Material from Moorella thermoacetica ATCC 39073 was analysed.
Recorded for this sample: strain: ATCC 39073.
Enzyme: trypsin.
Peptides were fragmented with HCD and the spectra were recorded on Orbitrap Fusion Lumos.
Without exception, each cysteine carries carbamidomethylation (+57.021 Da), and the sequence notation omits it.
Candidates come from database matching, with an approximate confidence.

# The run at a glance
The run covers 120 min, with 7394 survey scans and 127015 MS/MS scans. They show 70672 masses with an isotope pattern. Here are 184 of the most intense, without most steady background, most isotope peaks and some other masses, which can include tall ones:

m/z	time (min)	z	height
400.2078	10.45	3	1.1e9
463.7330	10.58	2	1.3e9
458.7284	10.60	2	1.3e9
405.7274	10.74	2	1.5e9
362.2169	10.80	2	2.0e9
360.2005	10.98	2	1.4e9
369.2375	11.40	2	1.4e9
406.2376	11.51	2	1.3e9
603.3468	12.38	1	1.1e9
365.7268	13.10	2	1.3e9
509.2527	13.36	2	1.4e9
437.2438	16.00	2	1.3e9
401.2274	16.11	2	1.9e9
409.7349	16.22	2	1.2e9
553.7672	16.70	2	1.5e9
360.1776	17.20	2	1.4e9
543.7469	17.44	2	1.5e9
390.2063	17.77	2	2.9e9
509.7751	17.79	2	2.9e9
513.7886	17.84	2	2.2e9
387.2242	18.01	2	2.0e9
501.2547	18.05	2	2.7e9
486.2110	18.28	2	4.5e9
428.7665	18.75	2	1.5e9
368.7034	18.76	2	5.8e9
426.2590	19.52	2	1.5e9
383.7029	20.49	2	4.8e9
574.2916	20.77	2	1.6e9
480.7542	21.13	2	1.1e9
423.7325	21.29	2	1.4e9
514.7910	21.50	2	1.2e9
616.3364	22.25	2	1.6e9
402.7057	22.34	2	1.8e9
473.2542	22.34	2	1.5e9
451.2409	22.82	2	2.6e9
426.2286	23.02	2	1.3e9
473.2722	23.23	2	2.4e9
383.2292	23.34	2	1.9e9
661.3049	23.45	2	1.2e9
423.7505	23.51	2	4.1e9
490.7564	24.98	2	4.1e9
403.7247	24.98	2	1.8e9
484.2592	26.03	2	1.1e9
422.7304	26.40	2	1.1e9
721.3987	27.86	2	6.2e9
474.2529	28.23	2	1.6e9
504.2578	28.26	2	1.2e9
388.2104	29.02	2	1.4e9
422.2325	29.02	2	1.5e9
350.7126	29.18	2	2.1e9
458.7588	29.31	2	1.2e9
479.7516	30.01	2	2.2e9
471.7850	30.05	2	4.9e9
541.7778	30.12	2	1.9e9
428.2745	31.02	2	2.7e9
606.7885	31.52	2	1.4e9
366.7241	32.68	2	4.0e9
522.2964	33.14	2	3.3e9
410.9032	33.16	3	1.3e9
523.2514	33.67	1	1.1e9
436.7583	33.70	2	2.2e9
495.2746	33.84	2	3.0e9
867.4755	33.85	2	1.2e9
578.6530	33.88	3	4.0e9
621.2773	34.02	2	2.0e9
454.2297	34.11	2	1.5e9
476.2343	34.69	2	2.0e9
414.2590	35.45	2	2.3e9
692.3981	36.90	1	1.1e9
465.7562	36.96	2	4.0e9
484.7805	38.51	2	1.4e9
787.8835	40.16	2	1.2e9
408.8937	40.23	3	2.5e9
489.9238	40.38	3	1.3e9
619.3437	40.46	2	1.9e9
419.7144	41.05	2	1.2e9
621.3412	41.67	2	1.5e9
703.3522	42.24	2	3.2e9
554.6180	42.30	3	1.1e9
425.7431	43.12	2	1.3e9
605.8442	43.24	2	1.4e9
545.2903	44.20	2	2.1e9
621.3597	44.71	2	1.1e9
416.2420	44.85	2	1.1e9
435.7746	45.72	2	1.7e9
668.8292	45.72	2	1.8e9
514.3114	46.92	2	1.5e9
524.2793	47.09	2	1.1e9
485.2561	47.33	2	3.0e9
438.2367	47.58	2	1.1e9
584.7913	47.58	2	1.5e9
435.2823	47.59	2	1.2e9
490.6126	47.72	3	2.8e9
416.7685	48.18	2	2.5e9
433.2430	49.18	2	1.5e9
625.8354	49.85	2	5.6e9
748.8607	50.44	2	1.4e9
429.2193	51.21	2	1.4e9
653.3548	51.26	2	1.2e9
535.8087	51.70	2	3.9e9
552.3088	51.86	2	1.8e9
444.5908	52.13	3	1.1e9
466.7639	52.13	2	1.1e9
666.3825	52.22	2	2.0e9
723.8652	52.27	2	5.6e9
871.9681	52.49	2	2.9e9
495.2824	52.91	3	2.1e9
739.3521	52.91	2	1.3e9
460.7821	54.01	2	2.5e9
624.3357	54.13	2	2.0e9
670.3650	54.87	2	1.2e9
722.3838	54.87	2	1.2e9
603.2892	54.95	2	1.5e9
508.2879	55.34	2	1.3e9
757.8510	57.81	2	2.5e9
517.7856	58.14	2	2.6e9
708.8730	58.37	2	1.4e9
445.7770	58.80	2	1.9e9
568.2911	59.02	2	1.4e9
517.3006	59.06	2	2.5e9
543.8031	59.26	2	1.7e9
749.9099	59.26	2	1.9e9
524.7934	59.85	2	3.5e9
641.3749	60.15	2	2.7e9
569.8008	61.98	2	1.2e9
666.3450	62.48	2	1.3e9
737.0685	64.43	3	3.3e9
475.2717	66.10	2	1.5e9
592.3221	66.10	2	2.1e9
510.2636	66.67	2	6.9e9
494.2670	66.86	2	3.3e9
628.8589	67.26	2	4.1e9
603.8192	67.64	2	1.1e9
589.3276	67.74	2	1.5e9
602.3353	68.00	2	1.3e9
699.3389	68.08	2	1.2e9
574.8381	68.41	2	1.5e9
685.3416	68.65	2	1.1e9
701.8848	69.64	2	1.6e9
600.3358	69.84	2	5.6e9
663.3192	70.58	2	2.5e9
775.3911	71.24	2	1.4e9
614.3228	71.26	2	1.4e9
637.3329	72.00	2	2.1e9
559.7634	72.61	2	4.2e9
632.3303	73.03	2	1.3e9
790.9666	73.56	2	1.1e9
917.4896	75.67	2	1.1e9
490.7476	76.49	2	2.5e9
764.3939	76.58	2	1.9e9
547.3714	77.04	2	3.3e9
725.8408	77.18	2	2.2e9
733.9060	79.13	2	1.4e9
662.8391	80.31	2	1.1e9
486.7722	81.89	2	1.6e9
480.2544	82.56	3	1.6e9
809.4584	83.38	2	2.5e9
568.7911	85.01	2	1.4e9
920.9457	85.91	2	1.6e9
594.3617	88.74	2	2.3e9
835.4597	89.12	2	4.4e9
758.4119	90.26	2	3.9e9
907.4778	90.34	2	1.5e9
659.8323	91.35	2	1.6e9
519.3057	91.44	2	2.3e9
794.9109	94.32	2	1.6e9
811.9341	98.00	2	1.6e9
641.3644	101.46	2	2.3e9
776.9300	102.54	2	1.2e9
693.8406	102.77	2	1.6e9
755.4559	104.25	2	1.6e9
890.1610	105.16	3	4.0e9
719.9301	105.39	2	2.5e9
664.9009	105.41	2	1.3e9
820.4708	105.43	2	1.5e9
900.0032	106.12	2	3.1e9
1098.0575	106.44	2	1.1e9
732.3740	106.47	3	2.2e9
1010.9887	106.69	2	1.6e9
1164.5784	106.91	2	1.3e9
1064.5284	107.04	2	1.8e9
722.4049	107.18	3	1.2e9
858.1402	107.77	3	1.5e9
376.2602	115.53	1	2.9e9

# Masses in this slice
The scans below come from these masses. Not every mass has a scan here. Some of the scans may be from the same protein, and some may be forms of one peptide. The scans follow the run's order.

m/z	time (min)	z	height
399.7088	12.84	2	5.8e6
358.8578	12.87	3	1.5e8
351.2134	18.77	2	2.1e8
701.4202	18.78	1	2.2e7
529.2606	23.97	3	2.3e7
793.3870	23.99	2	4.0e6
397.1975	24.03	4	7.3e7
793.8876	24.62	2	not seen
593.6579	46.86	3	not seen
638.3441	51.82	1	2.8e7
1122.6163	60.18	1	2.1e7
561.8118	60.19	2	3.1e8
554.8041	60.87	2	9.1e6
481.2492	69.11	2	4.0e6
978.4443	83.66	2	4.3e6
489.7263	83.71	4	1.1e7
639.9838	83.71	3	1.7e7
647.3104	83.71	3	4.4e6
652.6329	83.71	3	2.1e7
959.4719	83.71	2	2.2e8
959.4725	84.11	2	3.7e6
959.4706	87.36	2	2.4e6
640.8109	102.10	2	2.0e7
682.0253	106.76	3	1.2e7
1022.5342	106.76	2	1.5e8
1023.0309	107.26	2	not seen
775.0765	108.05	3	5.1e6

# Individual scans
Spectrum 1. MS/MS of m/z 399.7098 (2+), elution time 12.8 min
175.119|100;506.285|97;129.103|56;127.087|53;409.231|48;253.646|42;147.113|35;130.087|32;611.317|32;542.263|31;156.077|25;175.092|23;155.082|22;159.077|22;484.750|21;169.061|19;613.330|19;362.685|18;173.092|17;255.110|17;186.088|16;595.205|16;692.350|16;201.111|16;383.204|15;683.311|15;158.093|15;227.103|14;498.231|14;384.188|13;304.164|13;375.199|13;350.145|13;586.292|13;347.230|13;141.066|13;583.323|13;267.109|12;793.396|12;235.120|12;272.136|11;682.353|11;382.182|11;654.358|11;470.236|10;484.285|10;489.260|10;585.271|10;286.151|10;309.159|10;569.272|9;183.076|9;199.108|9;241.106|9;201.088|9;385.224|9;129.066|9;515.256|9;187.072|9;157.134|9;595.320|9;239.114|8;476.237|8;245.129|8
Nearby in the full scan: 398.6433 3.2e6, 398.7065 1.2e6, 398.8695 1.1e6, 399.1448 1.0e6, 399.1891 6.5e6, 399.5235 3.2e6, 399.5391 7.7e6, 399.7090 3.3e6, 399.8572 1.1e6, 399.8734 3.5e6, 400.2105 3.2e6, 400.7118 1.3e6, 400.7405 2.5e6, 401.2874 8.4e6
Ions assigned: y1-H2O 129.103; y1 147.113; y1-NH3 130.087; b2-NH3 169.061; y5 613.330; y6-NH3^2 362.685; b2 186.088; a2 158.093; y3 347.230; y4 484.285; y5-H2O 595.320
Assignment: GQEHTVK
Assignment confidence: 95%
From: 5-oxoprolinase (ATP-hydrolyzing) (Moth_1967, Q2RH24)

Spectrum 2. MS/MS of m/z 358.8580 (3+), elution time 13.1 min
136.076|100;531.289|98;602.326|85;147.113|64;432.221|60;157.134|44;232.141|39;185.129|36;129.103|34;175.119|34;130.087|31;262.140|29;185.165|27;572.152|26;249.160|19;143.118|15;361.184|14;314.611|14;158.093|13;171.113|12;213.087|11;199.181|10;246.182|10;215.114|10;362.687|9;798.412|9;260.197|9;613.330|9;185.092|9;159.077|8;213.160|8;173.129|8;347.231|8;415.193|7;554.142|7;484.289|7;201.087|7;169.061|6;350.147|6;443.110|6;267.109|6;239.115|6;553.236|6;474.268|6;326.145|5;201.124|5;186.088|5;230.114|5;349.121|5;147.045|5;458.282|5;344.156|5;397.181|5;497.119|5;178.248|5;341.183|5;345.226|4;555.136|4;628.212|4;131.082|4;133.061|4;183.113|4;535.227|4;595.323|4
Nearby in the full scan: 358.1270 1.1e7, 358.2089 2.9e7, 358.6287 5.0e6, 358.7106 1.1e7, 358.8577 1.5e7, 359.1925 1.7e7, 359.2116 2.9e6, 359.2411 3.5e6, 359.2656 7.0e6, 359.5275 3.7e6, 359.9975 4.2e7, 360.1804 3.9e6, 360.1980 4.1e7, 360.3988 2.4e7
Relative to scan 1, this peptide measures about 276.15 Da heavier. The two peak together, so the shorter may have broken off the longer in the ion source. The peaks in common include that scan's y1, y3, y4 and y5.
Ions assigned: immonium Y 136.076; y1 147.113; y1-H2O 129.103; y1-NH3 130.087; a2 249.160; y2 246.182; y6-NH3^2 362.687; y7 798.412; y5 613.330; y3 347.231; b7^2 415.193; y4 484.289; y5-H2O 595.323
Assignment: YLGQEHTVK
Assignment confidence: 99%
From: 5-oxoprolinase (ATP-hydrolyzing) (Moth_1967, Q2RH24)

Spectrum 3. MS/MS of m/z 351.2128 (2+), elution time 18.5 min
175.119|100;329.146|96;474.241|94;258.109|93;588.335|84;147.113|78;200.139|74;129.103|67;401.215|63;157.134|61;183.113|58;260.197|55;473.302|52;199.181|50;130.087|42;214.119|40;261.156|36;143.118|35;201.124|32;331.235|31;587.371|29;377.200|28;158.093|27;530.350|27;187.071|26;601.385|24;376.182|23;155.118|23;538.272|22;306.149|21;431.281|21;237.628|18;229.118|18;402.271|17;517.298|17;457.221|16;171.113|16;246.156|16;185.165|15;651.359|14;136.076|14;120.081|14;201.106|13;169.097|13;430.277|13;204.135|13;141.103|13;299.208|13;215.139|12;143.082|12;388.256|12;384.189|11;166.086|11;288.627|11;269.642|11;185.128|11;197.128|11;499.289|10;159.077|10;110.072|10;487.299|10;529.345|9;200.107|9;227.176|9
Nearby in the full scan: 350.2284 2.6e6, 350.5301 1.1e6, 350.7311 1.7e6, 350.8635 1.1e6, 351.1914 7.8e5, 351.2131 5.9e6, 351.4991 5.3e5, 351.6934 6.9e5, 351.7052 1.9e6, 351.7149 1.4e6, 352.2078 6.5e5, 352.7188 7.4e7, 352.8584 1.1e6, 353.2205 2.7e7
Ions assigned: DAAA internal 329.146; DAA internal 258.109; y6 588.335; y1 147.113; y1-H2O 129.103; y2 260.197; y1-NH3 130.087; AAA internal 214.119; a2 201.124; y3 331.235; b2 229.118; y4 402.271
Assignment: LDAAAIK
Assignment confidence: 99%
From: 5-oxoprolinase (ATP-hydrolyzing) (Moth_1967, Q2RH24)

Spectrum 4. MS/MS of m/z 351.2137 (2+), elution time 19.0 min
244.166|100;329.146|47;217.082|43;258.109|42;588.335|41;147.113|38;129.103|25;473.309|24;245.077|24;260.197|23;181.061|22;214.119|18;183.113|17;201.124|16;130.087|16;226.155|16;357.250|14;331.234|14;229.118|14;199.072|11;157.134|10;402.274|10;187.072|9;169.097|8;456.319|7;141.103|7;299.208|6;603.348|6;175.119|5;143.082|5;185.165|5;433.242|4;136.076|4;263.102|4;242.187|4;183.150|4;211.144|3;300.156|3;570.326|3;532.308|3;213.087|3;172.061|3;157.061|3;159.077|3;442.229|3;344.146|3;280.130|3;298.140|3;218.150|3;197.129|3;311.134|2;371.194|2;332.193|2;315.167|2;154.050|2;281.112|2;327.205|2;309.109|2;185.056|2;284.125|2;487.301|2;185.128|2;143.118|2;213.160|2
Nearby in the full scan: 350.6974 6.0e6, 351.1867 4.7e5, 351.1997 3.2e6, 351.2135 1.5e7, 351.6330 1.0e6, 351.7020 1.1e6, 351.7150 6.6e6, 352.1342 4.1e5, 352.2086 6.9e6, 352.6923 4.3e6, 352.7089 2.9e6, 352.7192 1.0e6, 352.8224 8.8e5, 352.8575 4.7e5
Same precursor as scan 3 and at about the same time. Shared peaks include scan 3's b2, y1, y2, y3, y4 and y6.
Ions assigned: DAAA internal 329.146; DAA internal 258.109; y6 588.335; y1 147.113; y1-H2O 129.103; y5 473.309; y2 260.197; AAA internal 214.119; a2 201.124; y1-NH3 130.087; y3 331.234; b2 229.118; y4 402.274; y2-H2O 242.187; b3 300.156; y6-H2O 570.326; b5 442.229; b4 371.194; AAAI internal 327.205
Assignment: LDAAAIK
Assignment confidence: 99%
From: 5-oxoprolinase (ATP-hydrolyzing) (Moth_1967, Q2RH24)

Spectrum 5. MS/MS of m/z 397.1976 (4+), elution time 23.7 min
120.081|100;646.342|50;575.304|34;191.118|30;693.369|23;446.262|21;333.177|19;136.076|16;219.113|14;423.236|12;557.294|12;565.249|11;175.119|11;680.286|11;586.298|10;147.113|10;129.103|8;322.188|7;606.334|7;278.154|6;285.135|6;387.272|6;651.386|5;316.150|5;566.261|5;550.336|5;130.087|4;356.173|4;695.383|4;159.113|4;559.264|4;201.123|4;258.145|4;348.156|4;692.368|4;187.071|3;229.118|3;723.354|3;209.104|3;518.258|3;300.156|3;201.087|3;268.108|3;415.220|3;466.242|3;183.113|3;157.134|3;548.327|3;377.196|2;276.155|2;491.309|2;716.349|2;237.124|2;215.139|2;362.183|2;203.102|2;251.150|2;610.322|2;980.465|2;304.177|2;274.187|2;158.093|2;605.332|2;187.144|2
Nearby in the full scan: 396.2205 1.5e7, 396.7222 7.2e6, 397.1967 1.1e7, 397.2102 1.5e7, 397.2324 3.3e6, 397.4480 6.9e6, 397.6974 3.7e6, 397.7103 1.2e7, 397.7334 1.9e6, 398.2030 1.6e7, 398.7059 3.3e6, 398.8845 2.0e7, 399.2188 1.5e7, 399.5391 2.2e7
Ions assigned: immonium F 120.081; immonium Y 136.076; y3 423.236; y1 175.119; y4 586.298; y2 322.188; b2 285.135; b3 356.173; y8^2 559.264; y5 723.354; y5^2 362.183; y7 980.465; y2-H2O 304.177; y1-NH3 158.093
Assignment: FHALHEQHYTFR
Assignment confidence: 99%
From: 5-oxoprolinase (ATP-hydrolyzing) (Moth_1967, Q2RH24)
Apparently also in the isolation window: FAELGEK (2+, m/z 397.21): y1 147.113; b2 219.113; y2 276.155; y3 333.177; b3 348.156; y4 446.262; b5 518.258; y5 575.304; y6 646.342

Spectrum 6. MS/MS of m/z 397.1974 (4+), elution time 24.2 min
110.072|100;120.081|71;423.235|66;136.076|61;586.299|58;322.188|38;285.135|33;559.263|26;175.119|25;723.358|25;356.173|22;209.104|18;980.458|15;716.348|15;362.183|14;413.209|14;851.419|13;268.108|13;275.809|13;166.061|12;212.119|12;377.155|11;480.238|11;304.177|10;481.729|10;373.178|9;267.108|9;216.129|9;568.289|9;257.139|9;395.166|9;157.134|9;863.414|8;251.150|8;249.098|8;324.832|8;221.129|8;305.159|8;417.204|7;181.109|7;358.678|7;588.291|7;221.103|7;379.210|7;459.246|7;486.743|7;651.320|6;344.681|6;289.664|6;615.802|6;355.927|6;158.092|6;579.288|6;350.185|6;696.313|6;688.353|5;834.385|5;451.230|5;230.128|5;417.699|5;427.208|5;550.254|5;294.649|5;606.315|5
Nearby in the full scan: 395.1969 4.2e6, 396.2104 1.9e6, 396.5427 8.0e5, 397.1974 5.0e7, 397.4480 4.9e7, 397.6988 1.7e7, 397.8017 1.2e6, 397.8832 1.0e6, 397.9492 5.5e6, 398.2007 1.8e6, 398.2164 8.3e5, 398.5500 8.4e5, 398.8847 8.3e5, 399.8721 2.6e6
Same precursor as scan 5 and at about the same time. Shared peaks include that scan's y1, y2, y3, y4, y5, y5^2, y7 and y8^2.
Ions assigned: immonium H 110.072; immonium F 120.081; y3 423.235; immonium Y 136.076; y4 586.299; y2 322.188; b2 285.135; y8^2 559.263; y1 175.119; y5 723.358; b3 356.173; HA internal 209.104; y7 980.458; y5^2 362.183; y6 851.419; y3^2 212.119; HEQ-H2O internal 377.155; y11^3 480.238; y2-H2O 304.177; y7-H2O^2 481.729; y8^3 373.178; HE internal 267.108; y4-H2O 568.289; a2 257.139; HEQ internal 395.166; b7 863.414; LH internal 251.150; HE-H2O internal 249.098; y2-NH3 305.159; y6-H2O^2 417.204; HA-CO internal 181.109; HALH internal 459.246; y10^2 651.320; y9^2 615.802; y1-NH3 158.092; y6-NH3 834.385; ALHE internal 451.230; y6-NH3^2 417.699; y8-H2O^2 550.254; b5 606.315
Assignment: FHALHEQHYTFR
Assignment confidence: 99%
From: 5-oxoprolinase (ATP-hydrolyzing) (Moth_1967, Q2RH24)

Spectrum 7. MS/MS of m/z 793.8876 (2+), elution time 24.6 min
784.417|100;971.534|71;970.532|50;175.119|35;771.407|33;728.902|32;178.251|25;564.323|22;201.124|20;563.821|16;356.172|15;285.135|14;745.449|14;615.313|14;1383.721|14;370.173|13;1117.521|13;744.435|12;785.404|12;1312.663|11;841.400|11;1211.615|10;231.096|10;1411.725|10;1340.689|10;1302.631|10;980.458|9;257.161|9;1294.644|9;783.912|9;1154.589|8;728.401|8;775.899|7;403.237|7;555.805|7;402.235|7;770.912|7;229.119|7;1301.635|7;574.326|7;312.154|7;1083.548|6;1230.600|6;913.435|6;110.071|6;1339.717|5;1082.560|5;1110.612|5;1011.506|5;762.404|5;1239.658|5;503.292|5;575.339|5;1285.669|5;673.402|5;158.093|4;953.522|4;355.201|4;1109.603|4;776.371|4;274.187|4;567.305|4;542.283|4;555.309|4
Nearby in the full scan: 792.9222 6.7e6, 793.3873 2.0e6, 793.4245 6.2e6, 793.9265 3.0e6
Ions assigned: y1 175.119; b3 356.172; b2 285.135; y8 1117.521; y10 M+1 1302.631; y7 980.458; y10 1301.635; y9 1230.600; immonium H 110.071; y1-NH3 158.093
Assignment: FHALHEQHYTFR at M+1
Assignment confidence: 85%
From: 5-oxoprolinase (ATP-hydrolyzing) (Moth_1967, Q2RH24)

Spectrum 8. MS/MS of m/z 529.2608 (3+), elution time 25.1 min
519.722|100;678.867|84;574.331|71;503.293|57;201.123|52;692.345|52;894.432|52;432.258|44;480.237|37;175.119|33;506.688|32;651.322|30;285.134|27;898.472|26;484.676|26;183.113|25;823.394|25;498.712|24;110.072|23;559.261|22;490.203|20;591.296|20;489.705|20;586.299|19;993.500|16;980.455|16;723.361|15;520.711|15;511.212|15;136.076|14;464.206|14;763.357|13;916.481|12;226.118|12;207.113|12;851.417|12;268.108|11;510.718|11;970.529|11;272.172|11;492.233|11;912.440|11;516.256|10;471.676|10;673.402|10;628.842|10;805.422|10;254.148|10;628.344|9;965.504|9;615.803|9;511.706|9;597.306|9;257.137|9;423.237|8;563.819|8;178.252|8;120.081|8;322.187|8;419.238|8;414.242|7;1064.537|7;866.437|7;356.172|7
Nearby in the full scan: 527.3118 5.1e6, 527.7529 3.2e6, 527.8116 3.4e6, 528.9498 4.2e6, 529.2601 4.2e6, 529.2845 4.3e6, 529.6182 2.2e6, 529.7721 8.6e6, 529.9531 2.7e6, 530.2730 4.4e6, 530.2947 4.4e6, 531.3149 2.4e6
Same neutral mass as scan 6, at another charge. Shared peaks include that scan's y4, y5, y6, y7, y8^2, y9^2, y10^2 and y11^3.
Ions assigned: y11^3 480.237; y1 175.119; y10^2 651.322; b2 285.134; immonium H 110.072; y8^2 559.261; y4 586.299; y7 980.455; y5 723.361; immonium Y 136.076; y6 851.417; b8-NH3^2 492.233; y9^2 615.803; a2 257.137; y3 423.237; immonium F 120.081; y2 322.187; b3 356.172
Assignment: FHALHEQHYTFR
Assignment confidence: 99%
From: 5-oxoprolinase (ATP-hydrolyzing) (Moth_1967, Q2RH24)
Apparently also in the isolation window: EVTERPEAVAAGTVR (3+, m/z 528.95): y4 432.258; y5 503.293; y6 574.331; y7 673.402; b8 912.440; y10 970.529

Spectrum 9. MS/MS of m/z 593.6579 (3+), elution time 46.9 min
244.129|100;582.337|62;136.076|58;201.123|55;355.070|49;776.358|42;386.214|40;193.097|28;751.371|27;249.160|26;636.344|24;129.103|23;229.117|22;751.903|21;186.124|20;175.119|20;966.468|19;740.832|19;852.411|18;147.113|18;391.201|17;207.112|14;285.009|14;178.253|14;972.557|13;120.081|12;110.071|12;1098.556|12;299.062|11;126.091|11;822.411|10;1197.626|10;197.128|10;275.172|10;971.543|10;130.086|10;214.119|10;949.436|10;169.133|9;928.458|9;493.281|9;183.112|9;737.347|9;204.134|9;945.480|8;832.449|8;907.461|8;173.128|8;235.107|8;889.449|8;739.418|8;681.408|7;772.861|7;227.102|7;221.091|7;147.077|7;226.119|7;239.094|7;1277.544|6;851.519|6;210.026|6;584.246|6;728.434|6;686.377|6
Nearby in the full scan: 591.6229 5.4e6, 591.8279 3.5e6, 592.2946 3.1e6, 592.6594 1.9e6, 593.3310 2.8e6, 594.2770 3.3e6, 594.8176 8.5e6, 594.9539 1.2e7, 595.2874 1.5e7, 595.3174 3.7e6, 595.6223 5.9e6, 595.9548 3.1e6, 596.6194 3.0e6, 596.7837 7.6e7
Ions assigned: y6 582.337; immonium Y 136.076; y4 386.214; a2 249.160; y14^2 751.903; y1 175.119; immonium H 110.071; b9 1098.556; immonium K(ac)-NH3 126.091; b10 1197.626; b8 928.458; y7 681.408; y8 851.519
Assignment: YLGQEHTVK[Acetyl]VPVPGGR
Assignment confidence: 40%
From: 5-oxoprolinase (ATP-hydrolyzing) (Moth_1967, Q2RH24), if the peptide is right

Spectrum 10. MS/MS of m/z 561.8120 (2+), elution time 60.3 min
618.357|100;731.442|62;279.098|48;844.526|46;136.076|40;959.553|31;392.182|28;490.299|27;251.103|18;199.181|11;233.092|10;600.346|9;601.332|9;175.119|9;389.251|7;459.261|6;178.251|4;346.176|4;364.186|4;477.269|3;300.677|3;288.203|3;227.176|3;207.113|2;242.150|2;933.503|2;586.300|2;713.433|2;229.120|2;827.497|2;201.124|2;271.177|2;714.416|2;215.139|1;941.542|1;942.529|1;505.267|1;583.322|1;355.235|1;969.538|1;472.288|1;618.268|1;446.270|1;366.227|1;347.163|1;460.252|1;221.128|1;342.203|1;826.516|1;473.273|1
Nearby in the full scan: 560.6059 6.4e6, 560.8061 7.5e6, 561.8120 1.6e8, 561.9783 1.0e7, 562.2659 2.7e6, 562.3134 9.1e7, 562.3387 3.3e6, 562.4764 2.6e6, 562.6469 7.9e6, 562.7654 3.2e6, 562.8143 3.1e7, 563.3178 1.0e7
Ions assigned: y5 618.357; y6 731.442; b2 279.098; y7 844.526; immonium Y 136.076; y8 959.553; b3 392.182; y4 490.299; a2 251.103; LI-CO internal 199.181; y5-H2O 600.346; y5-NH3 601.332; y1 175.119; y3 389.251; a3 364.186; a4 477.269; y5-H2O^2 300.677; y2 288.203; LI internal 227.176; IQ internal 242.150; y6-H2O 713.433; DL internal 229.120; y7-NH3 827.497; DL-CO internal 201.124; y2-NH3 271.177; y6-NH3 714.416; TI internal 215.139; y8-H2O 941.542; y8-NH3 942.529; b4 505.267; LIQ internal 355.235; y4-H2O 472.288; y6^2 366.227; DLI internal 342.203; y7-H2O 826.516; y4-NH3 473.273
Assignment: YDLIQTTIR
Assignment confidence: 99%
From: 5-oxoprolinase (ATP-hydrolyzing) (Moth_1967, Q2RH24)

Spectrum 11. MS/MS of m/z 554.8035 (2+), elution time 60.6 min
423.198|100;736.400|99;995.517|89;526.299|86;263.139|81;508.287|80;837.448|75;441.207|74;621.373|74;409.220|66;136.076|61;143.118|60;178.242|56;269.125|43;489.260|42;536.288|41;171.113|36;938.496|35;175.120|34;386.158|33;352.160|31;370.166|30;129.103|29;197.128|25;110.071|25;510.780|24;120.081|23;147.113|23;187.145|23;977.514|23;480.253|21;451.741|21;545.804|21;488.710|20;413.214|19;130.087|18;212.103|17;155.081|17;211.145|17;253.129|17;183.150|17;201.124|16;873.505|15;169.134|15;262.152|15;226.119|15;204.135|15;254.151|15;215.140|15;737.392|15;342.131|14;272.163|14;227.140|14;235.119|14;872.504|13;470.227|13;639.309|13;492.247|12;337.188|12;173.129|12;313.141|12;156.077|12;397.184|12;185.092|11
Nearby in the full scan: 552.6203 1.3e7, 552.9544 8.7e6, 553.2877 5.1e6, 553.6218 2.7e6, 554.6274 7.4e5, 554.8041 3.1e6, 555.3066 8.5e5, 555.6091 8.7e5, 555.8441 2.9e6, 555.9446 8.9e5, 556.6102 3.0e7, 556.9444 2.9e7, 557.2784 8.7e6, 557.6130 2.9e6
Ions assigned: y6 736.400; y9 995.517; y4 508.287; y7 837.448; y5 621.373; y3 409.220; a2 143.118; y9-H2O^2 489.260; b2 171.113; y8 938.496; y1 175.120; immonium F 120.081; y9-H2O 977.514; prec-H2O^2 545.804; y2 262.152; b3-H2O 254.151; b3 272.163; b5-H2O 470.227
Assignment: LGTTDLVFSR
Assignment confidence: 99%
From: 5-oxoprolinase (ATP-hydrolyzing) (Moth_1967, Q2RH24)

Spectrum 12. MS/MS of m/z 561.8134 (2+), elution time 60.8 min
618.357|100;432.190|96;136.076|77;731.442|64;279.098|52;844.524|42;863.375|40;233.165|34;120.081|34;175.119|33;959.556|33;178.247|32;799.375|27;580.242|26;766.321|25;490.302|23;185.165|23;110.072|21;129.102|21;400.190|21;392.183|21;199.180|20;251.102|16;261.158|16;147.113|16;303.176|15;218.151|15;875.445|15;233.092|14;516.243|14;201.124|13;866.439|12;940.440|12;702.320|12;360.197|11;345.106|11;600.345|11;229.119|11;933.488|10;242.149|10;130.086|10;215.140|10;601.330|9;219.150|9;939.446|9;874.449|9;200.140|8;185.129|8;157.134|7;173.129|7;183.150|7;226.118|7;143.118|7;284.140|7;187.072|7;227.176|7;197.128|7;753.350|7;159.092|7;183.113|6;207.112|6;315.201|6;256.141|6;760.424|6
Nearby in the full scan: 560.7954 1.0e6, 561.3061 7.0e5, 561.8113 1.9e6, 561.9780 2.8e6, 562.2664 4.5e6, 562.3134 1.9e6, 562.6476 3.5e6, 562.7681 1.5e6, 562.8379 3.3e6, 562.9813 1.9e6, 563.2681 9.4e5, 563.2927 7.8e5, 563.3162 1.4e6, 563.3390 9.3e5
Same precursor as scan 10. Recurring here: scan 10's b2, b3, y1, y4, y5, y6, y7 and y8.
Ions assigned: y5 618.357; immonium Y 136.076; y6 731.442; b2 279.098; y7 844.524; y1 175.119; y8 959.556; y4 490.302; b3 392.183; a2 251.102; y5-H2O 600.345; y5-NH3 601.330
Assignment: YDLIQTTIR
Assignment confidence: 99%
From: 5-oxoprolinase (ATP-hydrolyzing) (Moth_1967, Q2RH24)

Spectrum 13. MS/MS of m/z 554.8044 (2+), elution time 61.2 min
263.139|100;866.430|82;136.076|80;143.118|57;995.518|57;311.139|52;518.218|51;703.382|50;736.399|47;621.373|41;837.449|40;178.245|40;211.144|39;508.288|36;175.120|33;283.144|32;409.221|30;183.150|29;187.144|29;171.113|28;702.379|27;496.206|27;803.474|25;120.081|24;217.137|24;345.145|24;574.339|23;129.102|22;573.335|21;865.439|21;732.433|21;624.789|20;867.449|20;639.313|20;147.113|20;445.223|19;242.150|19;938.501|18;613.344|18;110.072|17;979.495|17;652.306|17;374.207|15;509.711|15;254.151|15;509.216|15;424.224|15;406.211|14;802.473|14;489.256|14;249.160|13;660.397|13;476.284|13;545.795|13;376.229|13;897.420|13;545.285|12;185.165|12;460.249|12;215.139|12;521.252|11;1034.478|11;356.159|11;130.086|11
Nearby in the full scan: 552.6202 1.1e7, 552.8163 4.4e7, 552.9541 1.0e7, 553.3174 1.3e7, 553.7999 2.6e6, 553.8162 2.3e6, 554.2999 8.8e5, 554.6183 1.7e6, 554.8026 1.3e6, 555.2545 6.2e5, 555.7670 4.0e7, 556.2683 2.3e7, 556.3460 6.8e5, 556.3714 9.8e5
Same precursor as scan 11. The peaks in common include that scan's y1, y3, y4, y5, y6, y7, y8 and y9.
Ions assigned: a2 143.118; y9 995.518; y6 736.399; y5 621.373; y7 837.449; y4 508.288; y1 175.120; y3 409.221; b2 171.113; immonium F 120.081; y8 938.501; b3-H2O 254.151; y9-H2O^2 489.256; prec-H2O^2 545.795
Assignment: LGTTDLVFSR
Assignment confidence: 99%
From: 5-oxoprolinase (ATP-hydrolyzing) (Moth_1967, Q2RH24)

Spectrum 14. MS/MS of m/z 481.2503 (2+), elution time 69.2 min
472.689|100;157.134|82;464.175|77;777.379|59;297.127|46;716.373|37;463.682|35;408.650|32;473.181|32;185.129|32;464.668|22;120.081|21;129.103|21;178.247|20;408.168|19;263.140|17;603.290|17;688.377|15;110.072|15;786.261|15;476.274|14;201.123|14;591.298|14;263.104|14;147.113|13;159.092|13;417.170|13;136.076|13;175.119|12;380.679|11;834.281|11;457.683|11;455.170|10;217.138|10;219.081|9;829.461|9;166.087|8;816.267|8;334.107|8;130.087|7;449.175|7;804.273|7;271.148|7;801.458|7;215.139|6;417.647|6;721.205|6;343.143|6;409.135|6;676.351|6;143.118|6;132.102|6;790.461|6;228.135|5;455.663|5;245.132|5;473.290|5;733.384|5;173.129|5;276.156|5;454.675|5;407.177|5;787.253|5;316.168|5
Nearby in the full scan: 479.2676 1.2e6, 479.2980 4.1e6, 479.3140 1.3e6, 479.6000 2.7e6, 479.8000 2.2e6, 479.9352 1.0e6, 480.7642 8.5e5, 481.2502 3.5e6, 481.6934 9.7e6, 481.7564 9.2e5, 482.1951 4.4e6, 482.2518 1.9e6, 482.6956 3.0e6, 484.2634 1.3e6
Ions assigned: a2 157.134; y6 777.379; b2 185.129; y1-H2O 129.103; y4 476.274; y5 591.298; y1 147.113; immonium W 159.092; y6-NH3^2 380.679; y1-NH3 130.087; y2 276.156
Assignment: AIWDSLEK
Assignment confidence: 90%
From: 5-oxoprolinase (ATP-hydrolyzing) (Moth_1967, Q2RH24)

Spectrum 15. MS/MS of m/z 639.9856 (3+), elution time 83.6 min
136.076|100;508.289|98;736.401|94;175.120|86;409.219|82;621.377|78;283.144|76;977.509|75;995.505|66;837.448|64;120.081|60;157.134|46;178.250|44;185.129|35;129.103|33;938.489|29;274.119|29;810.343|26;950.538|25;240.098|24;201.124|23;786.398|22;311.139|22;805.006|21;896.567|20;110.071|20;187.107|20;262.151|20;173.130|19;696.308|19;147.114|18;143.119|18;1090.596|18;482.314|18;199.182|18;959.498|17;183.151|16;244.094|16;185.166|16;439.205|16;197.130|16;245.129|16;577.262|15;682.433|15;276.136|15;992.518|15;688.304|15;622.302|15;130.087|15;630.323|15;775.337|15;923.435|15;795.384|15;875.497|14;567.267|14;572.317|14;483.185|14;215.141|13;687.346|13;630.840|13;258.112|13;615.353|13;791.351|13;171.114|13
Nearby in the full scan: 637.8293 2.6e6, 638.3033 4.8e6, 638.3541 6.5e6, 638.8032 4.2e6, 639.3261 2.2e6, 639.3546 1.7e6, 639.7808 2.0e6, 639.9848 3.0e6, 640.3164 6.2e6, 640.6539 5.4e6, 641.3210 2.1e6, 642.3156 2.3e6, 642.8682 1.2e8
Relative to scan 13, this peptide measures about 809.34 Da heavier. Shared peaks include scan 13's y1, y3, y4, y5, y6, y7, y8 and y9.
Ions assigned: immonium Y 136.076; y4 508.289; y6 736.401; y1 175.120; y3 409.219; y5 621.377; a2 283.144; y9-H2O 977.509; y9 995.505; y7 837.448; immonium F 120.081; y8 938.489; b6 810.343; b2 311.139; y2 262.151; b5 696.308; LG-CO internal 143.119; y10-H2O 1090.596; EN internal 244.094; b3 439.205; y2-NH3 245.129; FQ internal 276.136; b7 923.435; b4 567.267; LG internal 171.114
Assignment: YFQQENLGTTDLVFSR
Assignment confidence: 99%
From: 5-oxoprolinase (ATP-hydrolyzing) (Moth_1967, Q2RH24)

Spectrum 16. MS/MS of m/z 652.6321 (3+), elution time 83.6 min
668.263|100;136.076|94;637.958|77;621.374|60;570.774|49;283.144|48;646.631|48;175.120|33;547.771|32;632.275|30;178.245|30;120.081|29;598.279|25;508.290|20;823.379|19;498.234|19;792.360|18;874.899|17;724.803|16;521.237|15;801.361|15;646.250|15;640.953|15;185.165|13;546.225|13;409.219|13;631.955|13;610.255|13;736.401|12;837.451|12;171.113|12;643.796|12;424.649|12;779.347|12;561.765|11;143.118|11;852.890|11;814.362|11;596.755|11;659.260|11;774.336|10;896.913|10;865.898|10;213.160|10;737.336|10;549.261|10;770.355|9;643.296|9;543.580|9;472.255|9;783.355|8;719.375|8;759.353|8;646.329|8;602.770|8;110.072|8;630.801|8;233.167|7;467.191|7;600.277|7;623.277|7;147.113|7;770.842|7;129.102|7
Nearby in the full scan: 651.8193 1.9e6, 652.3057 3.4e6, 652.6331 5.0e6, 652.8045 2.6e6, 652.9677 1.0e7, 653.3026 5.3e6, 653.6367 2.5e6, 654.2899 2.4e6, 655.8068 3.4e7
Relative to scan 15, the neutral mass is about 37.94 Da heavier. Shared peaks include that scan's y1, y3, y4, y5, y6 and y7.
Ions assigned: immonium Y 136.076; y5 621.374; a2 283.144; prec-H2O^3 646.631; y1 175.120; immonium F 120.081; y15^3 598.279; y4 508.290; y14^2 823.379; y3 409.219; y6 736.401; y7 837.451; y15^2 896.913; y6-NH3 719.375; y13^2 759.353
Assignment: YFQQENLGTTDLVFSR + a calcium ion in place of two protons (+37.947 Da) (site open)
Assignment confidence: 90%
From: 5-oxoprolinase (ATP-hydrolyzing) (Moth_1967, Q2RH24)

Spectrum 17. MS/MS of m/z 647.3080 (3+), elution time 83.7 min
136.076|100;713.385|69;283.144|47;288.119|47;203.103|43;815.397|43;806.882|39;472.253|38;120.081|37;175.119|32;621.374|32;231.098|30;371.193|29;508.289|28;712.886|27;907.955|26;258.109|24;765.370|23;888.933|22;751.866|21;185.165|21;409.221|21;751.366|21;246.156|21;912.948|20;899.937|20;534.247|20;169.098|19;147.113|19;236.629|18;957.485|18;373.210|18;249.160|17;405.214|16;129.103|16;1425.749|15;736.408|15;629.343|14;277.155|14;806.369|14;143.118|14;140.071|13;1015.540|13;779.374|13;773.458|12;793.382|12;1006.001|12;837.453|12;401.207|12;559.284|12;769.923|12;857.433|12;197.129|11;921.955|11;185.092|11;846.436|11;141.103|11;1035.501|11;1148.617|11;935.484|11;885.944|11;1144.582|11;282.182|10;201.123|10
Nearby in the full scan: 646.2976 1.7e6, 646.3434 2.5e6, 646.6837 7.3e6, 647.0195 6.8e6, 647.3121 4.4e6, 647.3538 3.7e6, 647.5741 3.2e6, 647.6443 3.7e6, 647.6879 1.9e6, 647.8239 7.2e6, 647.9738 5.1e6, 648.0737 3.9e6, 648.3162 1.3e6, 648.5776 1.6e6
Compared with scan 15, the neutral mass is about 21.97 Da heavier. Recurring here: scan 15's y1, y3, y4, y5, y6 and y7.
Ions assigned: immonium Y 136.076; a2 283.144; y14^2 815.397; y14-NH3^2 806.882; immonium F 120.081; y1 175.119; y5 621.374; y4 508.289; y15^2 888.933; y13^2 M+1 751.866; y3 409.221; y13^2 751.366; LGTT internal 373.210; y6 736.408; y7 837.453
Assignment: YFQQENLGTTDLVFSR plus a sodium ion in place of a proton (+21.982 Da), site not determined
Assignment confidence: 90%
From: 5-oxoprolinase (ATP-hydrolyzing) (Moth_1967, Q2RH24)

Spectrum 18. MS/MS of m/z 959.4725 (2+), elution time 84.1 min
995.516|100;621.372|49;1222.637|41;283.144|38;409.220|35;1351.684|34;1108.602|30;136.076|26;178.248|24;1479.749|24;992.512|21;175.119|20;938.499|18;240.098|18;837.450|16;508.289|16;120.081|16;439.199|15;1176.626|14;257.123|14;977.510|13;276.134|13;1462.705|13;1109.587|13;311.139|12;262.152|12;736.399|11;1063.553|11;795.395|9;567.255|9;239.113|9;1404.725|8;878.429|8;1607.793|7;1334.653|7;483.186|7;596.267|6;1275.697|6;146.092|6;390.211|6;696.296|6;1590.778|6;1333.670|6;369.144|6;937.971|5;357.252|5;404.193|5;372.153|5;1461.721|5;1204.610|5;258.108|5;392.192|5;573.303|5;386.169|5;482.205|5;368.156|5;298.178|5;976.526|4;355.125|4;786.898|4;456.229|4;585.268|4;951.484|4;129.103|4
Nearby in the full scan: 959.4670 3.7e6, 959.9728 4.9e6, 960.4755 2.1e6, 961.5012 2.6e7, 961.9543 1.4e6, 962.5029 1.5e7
The same neutral mass as scan 15, in a different charge state. Shared peaks include that scan's y2, y3, y4, y5, y6, y7, y8 and y9.
Ions assigned: y9 995.516; y5 621.372; y11 1222.637; a2 283.144; y3 409.220; y12 1351.684; y10 1108.602; immonium Y 136.076; y13 1479.749; y1 175.119; y8 938.499; QE-H2O internal 240.098; y7 837.450; y4 508.289; immonium F 120.081; b3 439.199; QQ internal 257.123; y9-H2O 977.510; FQ internal 276.134; y13-NH3 1462.705; b2 311.139; y2 262.152; y6 736.399; y14-H2O^2 795.395; b4 567.255; y14 1607.793; y12-NH3 1334.653; b5 696.296; y14-NH3 1590.778; y12-H2O 1333.670; FQQ internal 404.193; QEN internal 372.153; y13-H2O 1461.721; QE internal 258.108; y3-NH3 392.192; QQE internal 386.169; QQE-H2O internal 368.156
Assignment: YFQQENLGTTDLVFSR
Assignment confidence: 99%
From: 5-oxoprolinase (ATP-hydrolyzing) (Moth_1967, Q2RH24)

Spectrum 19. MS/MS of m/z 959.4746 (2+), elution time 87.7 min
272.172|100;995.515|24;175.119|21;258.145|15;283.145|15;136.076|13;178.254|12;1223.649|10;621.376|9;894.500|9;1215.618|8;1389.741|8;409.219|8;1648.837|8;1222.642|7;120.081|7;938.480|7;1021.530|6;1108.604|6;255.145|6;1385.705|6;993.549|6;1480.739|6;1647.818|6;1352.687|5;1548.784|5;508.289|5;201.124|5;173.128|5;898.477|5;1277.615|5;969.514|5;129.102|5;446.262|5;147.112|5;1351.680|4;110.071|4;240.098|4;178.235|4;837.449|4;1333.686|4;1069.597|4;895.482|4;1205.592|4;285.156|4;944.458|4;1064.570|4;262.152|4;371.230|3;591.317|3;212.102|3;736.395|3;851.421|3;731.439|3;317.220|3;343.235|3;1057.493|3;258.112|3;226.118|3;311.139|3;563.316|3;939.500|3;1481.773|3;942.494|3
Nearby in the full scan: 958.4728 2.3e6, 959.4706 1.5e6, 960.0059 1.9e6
The same neutral mass as scan 15, in a different charge state, but 4 min later. Recurring here: scan 15's y2, y3, y4, y5, y6, y7, y8 and y9.
Ions assigned: y9 995.515; y1 175.119; a2 283.145; immonium Y 136.076; y11 M+1 1223.649; y5 621.376; y3 409.219; y11 1222.642; immonium F 120.081; y8 938.480; y10 1108.604; y12 M+1 1352.687; y4 508.289; y12 1351.680; y7 837.449; y12-H2O 1333.686; NLG internal 285.156; y2 262.152; y6 736.395; b2 311.139
Assignment: YFQQENLGTTDLVFSR
Assignment confidence: 99%
From: 5-oxoprolinase (ATP-hydrolyzing) (Moth_1967, Q2RH24)
Apparently also in the isolation window: SLGSANPNNAVYATIEGLK (2+, m/z 960.00): y1 147.112; b2 201.124; b3 258.145; y3 317.220; y4 446.262; y13 1389.741

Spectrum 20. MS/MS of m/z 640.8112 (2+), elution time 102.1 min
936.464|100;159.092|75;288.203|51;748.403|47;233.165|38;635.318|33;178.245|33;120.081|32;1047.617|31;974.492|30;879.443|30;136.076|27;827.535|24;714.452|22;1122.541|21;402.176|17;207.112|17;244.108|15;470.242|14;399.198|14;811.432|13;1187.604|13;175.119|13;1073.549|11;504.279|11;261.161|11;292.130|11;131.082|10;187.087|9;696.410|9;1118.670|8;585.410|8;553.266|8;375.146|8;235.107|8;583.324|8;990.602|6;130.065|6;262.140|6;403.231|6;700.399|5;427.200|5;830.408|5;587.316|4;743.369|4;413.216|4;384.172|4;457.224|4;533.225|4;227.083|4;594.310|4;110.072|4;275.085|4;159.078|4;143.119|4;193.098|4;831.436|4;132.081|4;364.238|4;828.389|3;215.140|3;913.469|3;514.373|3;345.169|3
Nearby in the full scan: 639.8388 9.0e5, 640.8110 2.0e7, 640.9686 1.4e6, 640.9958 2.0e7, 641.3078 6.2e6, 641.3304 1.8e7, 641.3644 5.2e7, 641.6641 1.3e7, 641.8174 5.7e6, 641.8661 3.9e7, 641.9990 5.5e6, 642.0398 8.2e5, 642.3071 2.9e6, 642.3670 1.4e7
Ions assigned: y8 936.464; immonium W 159.092; y2 288.203; y6 748.403; y5 635.318; y7 879.443; y9 1122.541; b4 402.176; WG internal 244.108; y1 175.119; y4 504.279; a2 131.082; y9-NH3^2 553.266; WGM internal 375.146; y3 403.231; b2 159.078
Assignment: SAWGMLMTDLR
Assignment confidence: 99%
From: 5-oxoprolinase (ATP-hydrolyzing) (Moth_1967, Q2RH24)

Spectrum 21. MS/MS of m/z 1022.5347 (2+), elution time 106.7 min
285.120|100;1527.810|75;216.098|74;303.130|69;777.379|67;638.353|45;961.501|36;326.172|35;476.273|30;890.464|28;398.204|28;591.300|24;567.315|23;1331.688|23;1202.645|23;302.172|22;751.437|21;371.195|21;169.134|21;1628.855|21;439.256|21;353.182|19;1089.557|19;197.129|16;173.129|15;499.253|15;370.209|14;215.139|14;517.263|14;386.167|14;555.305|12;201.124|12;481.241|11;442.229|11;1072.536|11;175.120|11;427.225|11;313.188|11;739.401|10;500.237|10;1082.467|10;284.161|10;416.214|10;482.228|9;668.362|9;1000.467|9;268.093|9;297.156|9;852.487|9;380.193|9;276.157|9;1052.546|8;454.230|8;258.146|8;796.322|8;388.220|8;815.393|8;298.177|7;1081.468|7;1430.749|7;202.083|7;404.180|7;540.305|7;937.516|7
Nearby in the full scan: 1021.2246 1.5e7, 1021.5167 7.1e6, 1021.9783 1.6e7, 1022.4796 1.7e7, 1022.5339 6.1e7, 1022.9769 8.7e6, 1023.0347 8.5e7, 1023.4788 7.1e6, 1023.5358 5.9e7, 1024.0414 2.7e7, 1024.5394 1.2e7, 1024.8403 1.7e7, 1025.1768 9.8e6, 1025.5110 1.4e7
Relative to scan 14, this peptide measures about 1082.57 Da heavier. The peaks in common include scan 14's y2, y4, y5 and y6.
Ions assigned: b3-H2O 285.120; y13 1527.810; b2 216.098; b3 303.130; y6 777.379; PVELQA internal 638.353; y8 961.501; PVE internal 326.172; y4 476.273; y7 890.464; b4-H2O 398.204; y5 591.300; PVELQ internal 567.315; y11 1331.688; y10 1202.645; SIT internal 302.172; ELQ internal 371.195; PV-CO internal 169.134; y14 1628.855; PVEL internal 439.256; ELQ-H2O internal 353.182; y9 1089.557; PV internal 197.129; SI-CO internal 173.129; b5-H2O 499.253; IT internal 215.139; b5 517.263; SI internal 201.124; ELQA internal 442.229; y9-NH3 1072.536; LQA internal 313.188; b5-NH3 500.237; SIT-H2O internal 284.161; b4 416.214; y2 276.157; y2-H2O 258.146; a4 388.220; TPV internal 298.177; y12 1430.749; NS internal 202.083
Assignment: TNSITPVELQAIWDSLEK
Assignment confidence: 99%
From: 5-oxoprolinase (ATP-hydrolyzing) (Moth_1967, Q2RH24)

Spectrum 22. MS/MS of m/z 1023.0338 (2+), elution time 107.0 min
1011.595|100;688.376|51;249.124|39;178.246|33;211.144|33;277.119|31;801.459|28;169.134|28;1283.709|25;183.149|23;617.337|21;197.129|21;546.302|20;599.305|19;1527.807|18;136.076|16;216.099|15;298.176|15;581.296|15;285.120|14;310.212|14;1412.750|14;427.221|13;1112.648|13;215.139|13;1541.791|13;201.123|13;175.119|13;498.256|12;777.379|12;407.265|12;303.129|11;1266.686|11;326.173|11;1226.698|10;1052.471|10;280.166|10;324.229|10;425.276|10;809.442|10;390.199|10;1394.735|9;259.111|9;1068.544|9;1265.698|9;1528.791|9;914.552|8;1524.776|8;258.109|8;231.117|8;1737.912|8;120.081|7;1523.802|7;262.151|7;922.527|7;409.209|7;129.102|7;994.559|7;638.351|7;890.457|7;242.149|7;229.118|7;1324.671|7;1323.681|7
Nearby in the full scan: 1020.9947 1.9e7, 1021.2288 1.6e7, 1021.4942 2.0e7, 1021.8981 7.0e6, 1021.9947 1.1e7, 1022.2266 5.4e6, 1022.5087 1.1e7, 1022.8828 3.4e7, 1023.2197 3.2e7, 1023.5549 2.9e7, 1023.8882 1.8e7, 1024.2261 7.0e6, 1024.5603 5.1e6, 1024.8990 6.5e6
Ions assigned: y13 1527.807; b2 216.099; b3-H2O 285.120; y12-H2O 1412.750; y6 777.379; b3 303.129; y1-H2O 129.102; y7 890.457
Assignment: TNSITPVELQAIWDSLEK at M+1
Assignment confidence: 75%
From: 5-oxoprolinase (ATP-hydrolyzing) (Moth_1967, Q2RH24), if the peptide is right

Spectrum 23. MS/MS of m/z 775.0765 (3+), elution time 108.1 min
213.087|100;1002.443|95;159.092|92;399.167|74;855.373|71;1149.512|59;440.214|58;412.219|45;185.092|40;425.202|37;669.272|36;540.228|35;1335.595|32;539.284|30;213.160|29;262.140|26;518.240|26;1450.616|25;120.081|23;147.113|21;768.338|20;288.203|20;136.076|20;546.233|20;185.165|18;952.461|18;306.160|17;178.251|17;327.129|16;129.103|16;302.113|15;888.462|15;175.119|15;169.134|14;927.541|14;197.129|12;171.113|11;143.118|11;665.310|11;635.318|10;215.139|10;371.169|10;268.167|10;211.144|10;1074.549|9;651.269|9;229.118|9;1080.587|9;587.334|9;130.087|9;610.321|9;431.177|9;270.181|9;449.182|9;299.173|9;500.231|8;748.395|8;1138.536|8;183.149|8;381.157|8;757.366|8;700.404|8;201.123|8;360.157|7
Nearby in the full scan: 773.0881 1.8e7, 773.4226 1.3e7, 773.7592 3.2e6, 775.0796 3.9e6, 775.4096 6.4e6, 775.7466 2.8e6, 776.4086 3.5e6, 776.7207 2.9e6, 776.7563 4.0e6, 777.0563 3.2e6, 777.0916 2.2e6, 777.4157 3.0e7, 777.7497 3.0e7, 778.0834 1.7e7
Relative to scan 20, this peptide measures about 1042.60 Da heavier. The peaks in common include that scan's y1, y2, y5 and y6.
Ions assigned: immonium W 159.092; b2 213.160; immonium F 120.081; y2 288.203; a2 185.165; y8 952.461; y8-CH4SO 888.462; y1 175.119; y5 635.318; y6 748.395; y9 1138.536
Assignment: VLIPVATSVFSAWGM[Oxidation]LMTDLR
Assignment confidence: 90%
From: 5-oxoprolinase (ATP-hydrolyzing) (Moth_1967, Q2RH24)

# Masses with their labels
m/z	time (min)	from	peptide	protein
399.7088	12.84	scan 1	GQEHTVK	5-oxoprolinase (ATP-hydrolyzing) (Q2RH24)
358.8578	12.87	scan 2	YLGQEHTVK	5-oxoprolinase (ATP-hydrolyzing) (Q2RH24)
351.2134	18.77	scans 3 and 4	LDAAAIK	5-oxoprolinase (ATP-hydrolyzing) (Q2RH24)
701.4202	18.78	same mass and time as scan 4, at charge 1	LDAAAIK	5-oxoprolinase (ATP-hydrolyzing) (Q2RH24)
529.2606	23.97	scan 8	FHALHEQHYTFR	5-oxoprolinase (ATP-hydrolyzing) (Q2RH24)
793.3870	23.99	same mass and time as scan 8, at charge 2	FHALHEQHYTFR	5-oxoprolinase (ATP-hydrolyzing) (Q2RH24)
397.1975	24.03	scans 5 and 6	FHALHEQHYTFR	5-oxoprolinase (ATP-hydrolyzing) (Q2RH24)
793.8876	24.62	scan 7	FHALHEQHYTFR at M+1	5-oxoprolinase (ATP-hydrolyzing) (Q2RH24)
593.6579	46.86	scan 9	YLGQEHTVK[Acetyl]VPVPGGR (only a guess)	5-oxoprolinase (ATP-hydrolyzing) (Q2RH24), if the peptide is right
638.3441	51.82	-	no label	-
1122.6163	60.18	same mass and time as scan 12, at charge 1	YDLIQTTIR	5-oxoprolinase (ATP-hydrolyzing) (Q2RH24)
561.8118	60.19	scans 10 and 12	YDLIQTTIR	5-oxoprolinase (ATP-hydrolyzing) (Q2RH24)
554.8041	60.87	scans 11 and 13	LGTTDLVFSR	5-oxoprolinase (ATP-hydrolyzing) (Q2RH24)
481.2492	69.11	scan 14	AIWDSLEK	5-oxoprolinase (ATP-hydrolyzing) (Q2RH24)
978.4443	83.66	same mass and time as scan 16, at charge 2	YFQQENLGTTDLVFSR plus a calcium ion in place of two protons (+37.947 Da), site not determined	5-oxoprolinase (ATP-hydrolyzing) (Q2RH24)
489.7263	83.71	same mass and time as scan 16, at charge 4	YFQQENLGTTDLVFSR with a calcium ion in place of two protons (+37.947 Da) (unlocalised)	5-oxoprolinase (ATP-hydrolyzing) (Q2RH24)
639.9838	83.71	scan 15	YFQQENLGTTDLVFSR	5-oxoprolinase (ATP-hydrolyzing) (Q2RH24)
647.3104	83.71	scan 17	YFQQENLGTTDLVFSR with a sodium ion in place of a proton (+21.982 Da); the site is not settled	5-oxoprolinase (ATP-hydrolyzing) (Q2RH24)
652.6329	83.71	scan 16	YFQQENLGTTDLVFSR and a calcium ion in place of two protons (+37.947 Da), position not fixed by the fragments	5-oxoprolinase (ATP-hydrolyzing) (Q2RH24)
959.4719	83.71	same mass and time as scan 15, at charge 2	YFQQENLGTTDLVFSR	5-oxoprolinase (ATP-hydrolyzing) (Q2RH24)
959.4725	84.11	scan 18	YFQQENLGTTDLVFSR	5-oxoprolinase (ATP-hydrolyzing) (Q2RH24)
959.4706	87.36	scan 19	YFQQENLGTTDLVFSR	5-oxoprolinase (ATP-hydrolyzing) (Q2RH24)
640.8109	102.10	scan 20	SAWGMLMTDLR	5-oxoprolinase (ATP-hydrolyzing) (Q2RH24)
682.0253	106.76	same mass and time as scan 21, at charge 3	TNSITPVELQAIWDSLEK	5-oxoprolinase (ATP-hydrolyzing) (Q2RH24)
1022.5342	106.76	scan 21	TNSITPVELQAIWDSLEK	5-oxoprolinase (ATP-hydrolyzing) (Q2RH24)
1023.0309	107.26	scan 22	TNSITPVELQAIWDSLEK at M+1 (uncertain)	5-oxoprolinase (ATP-hydrolyzing) (Q2RH24), if the peptide is right
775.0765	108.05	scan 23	VLIPVATSVFSAWGM[Oxidation]LMTDLR	5-oxoprolinase (ATP-hydrolyzing) (Q2RH24)

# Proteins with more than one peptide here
- Scans 1, 2, 3, 4, 5, 6, 7, 8, 10, 11, 12, 13, 14, 15, 16, 17, 18, 19, 20, 21 and 23: 11 peptides of 5-oxoprolinase (ATP-hydrolyzing) (Moth_1967, Q2RH24). These scans cover residues 467-496, 498-515, 520-535, 541-549, 557-563 and 569-580 of its 683 residues. Scans 9 and 22 may belong here too.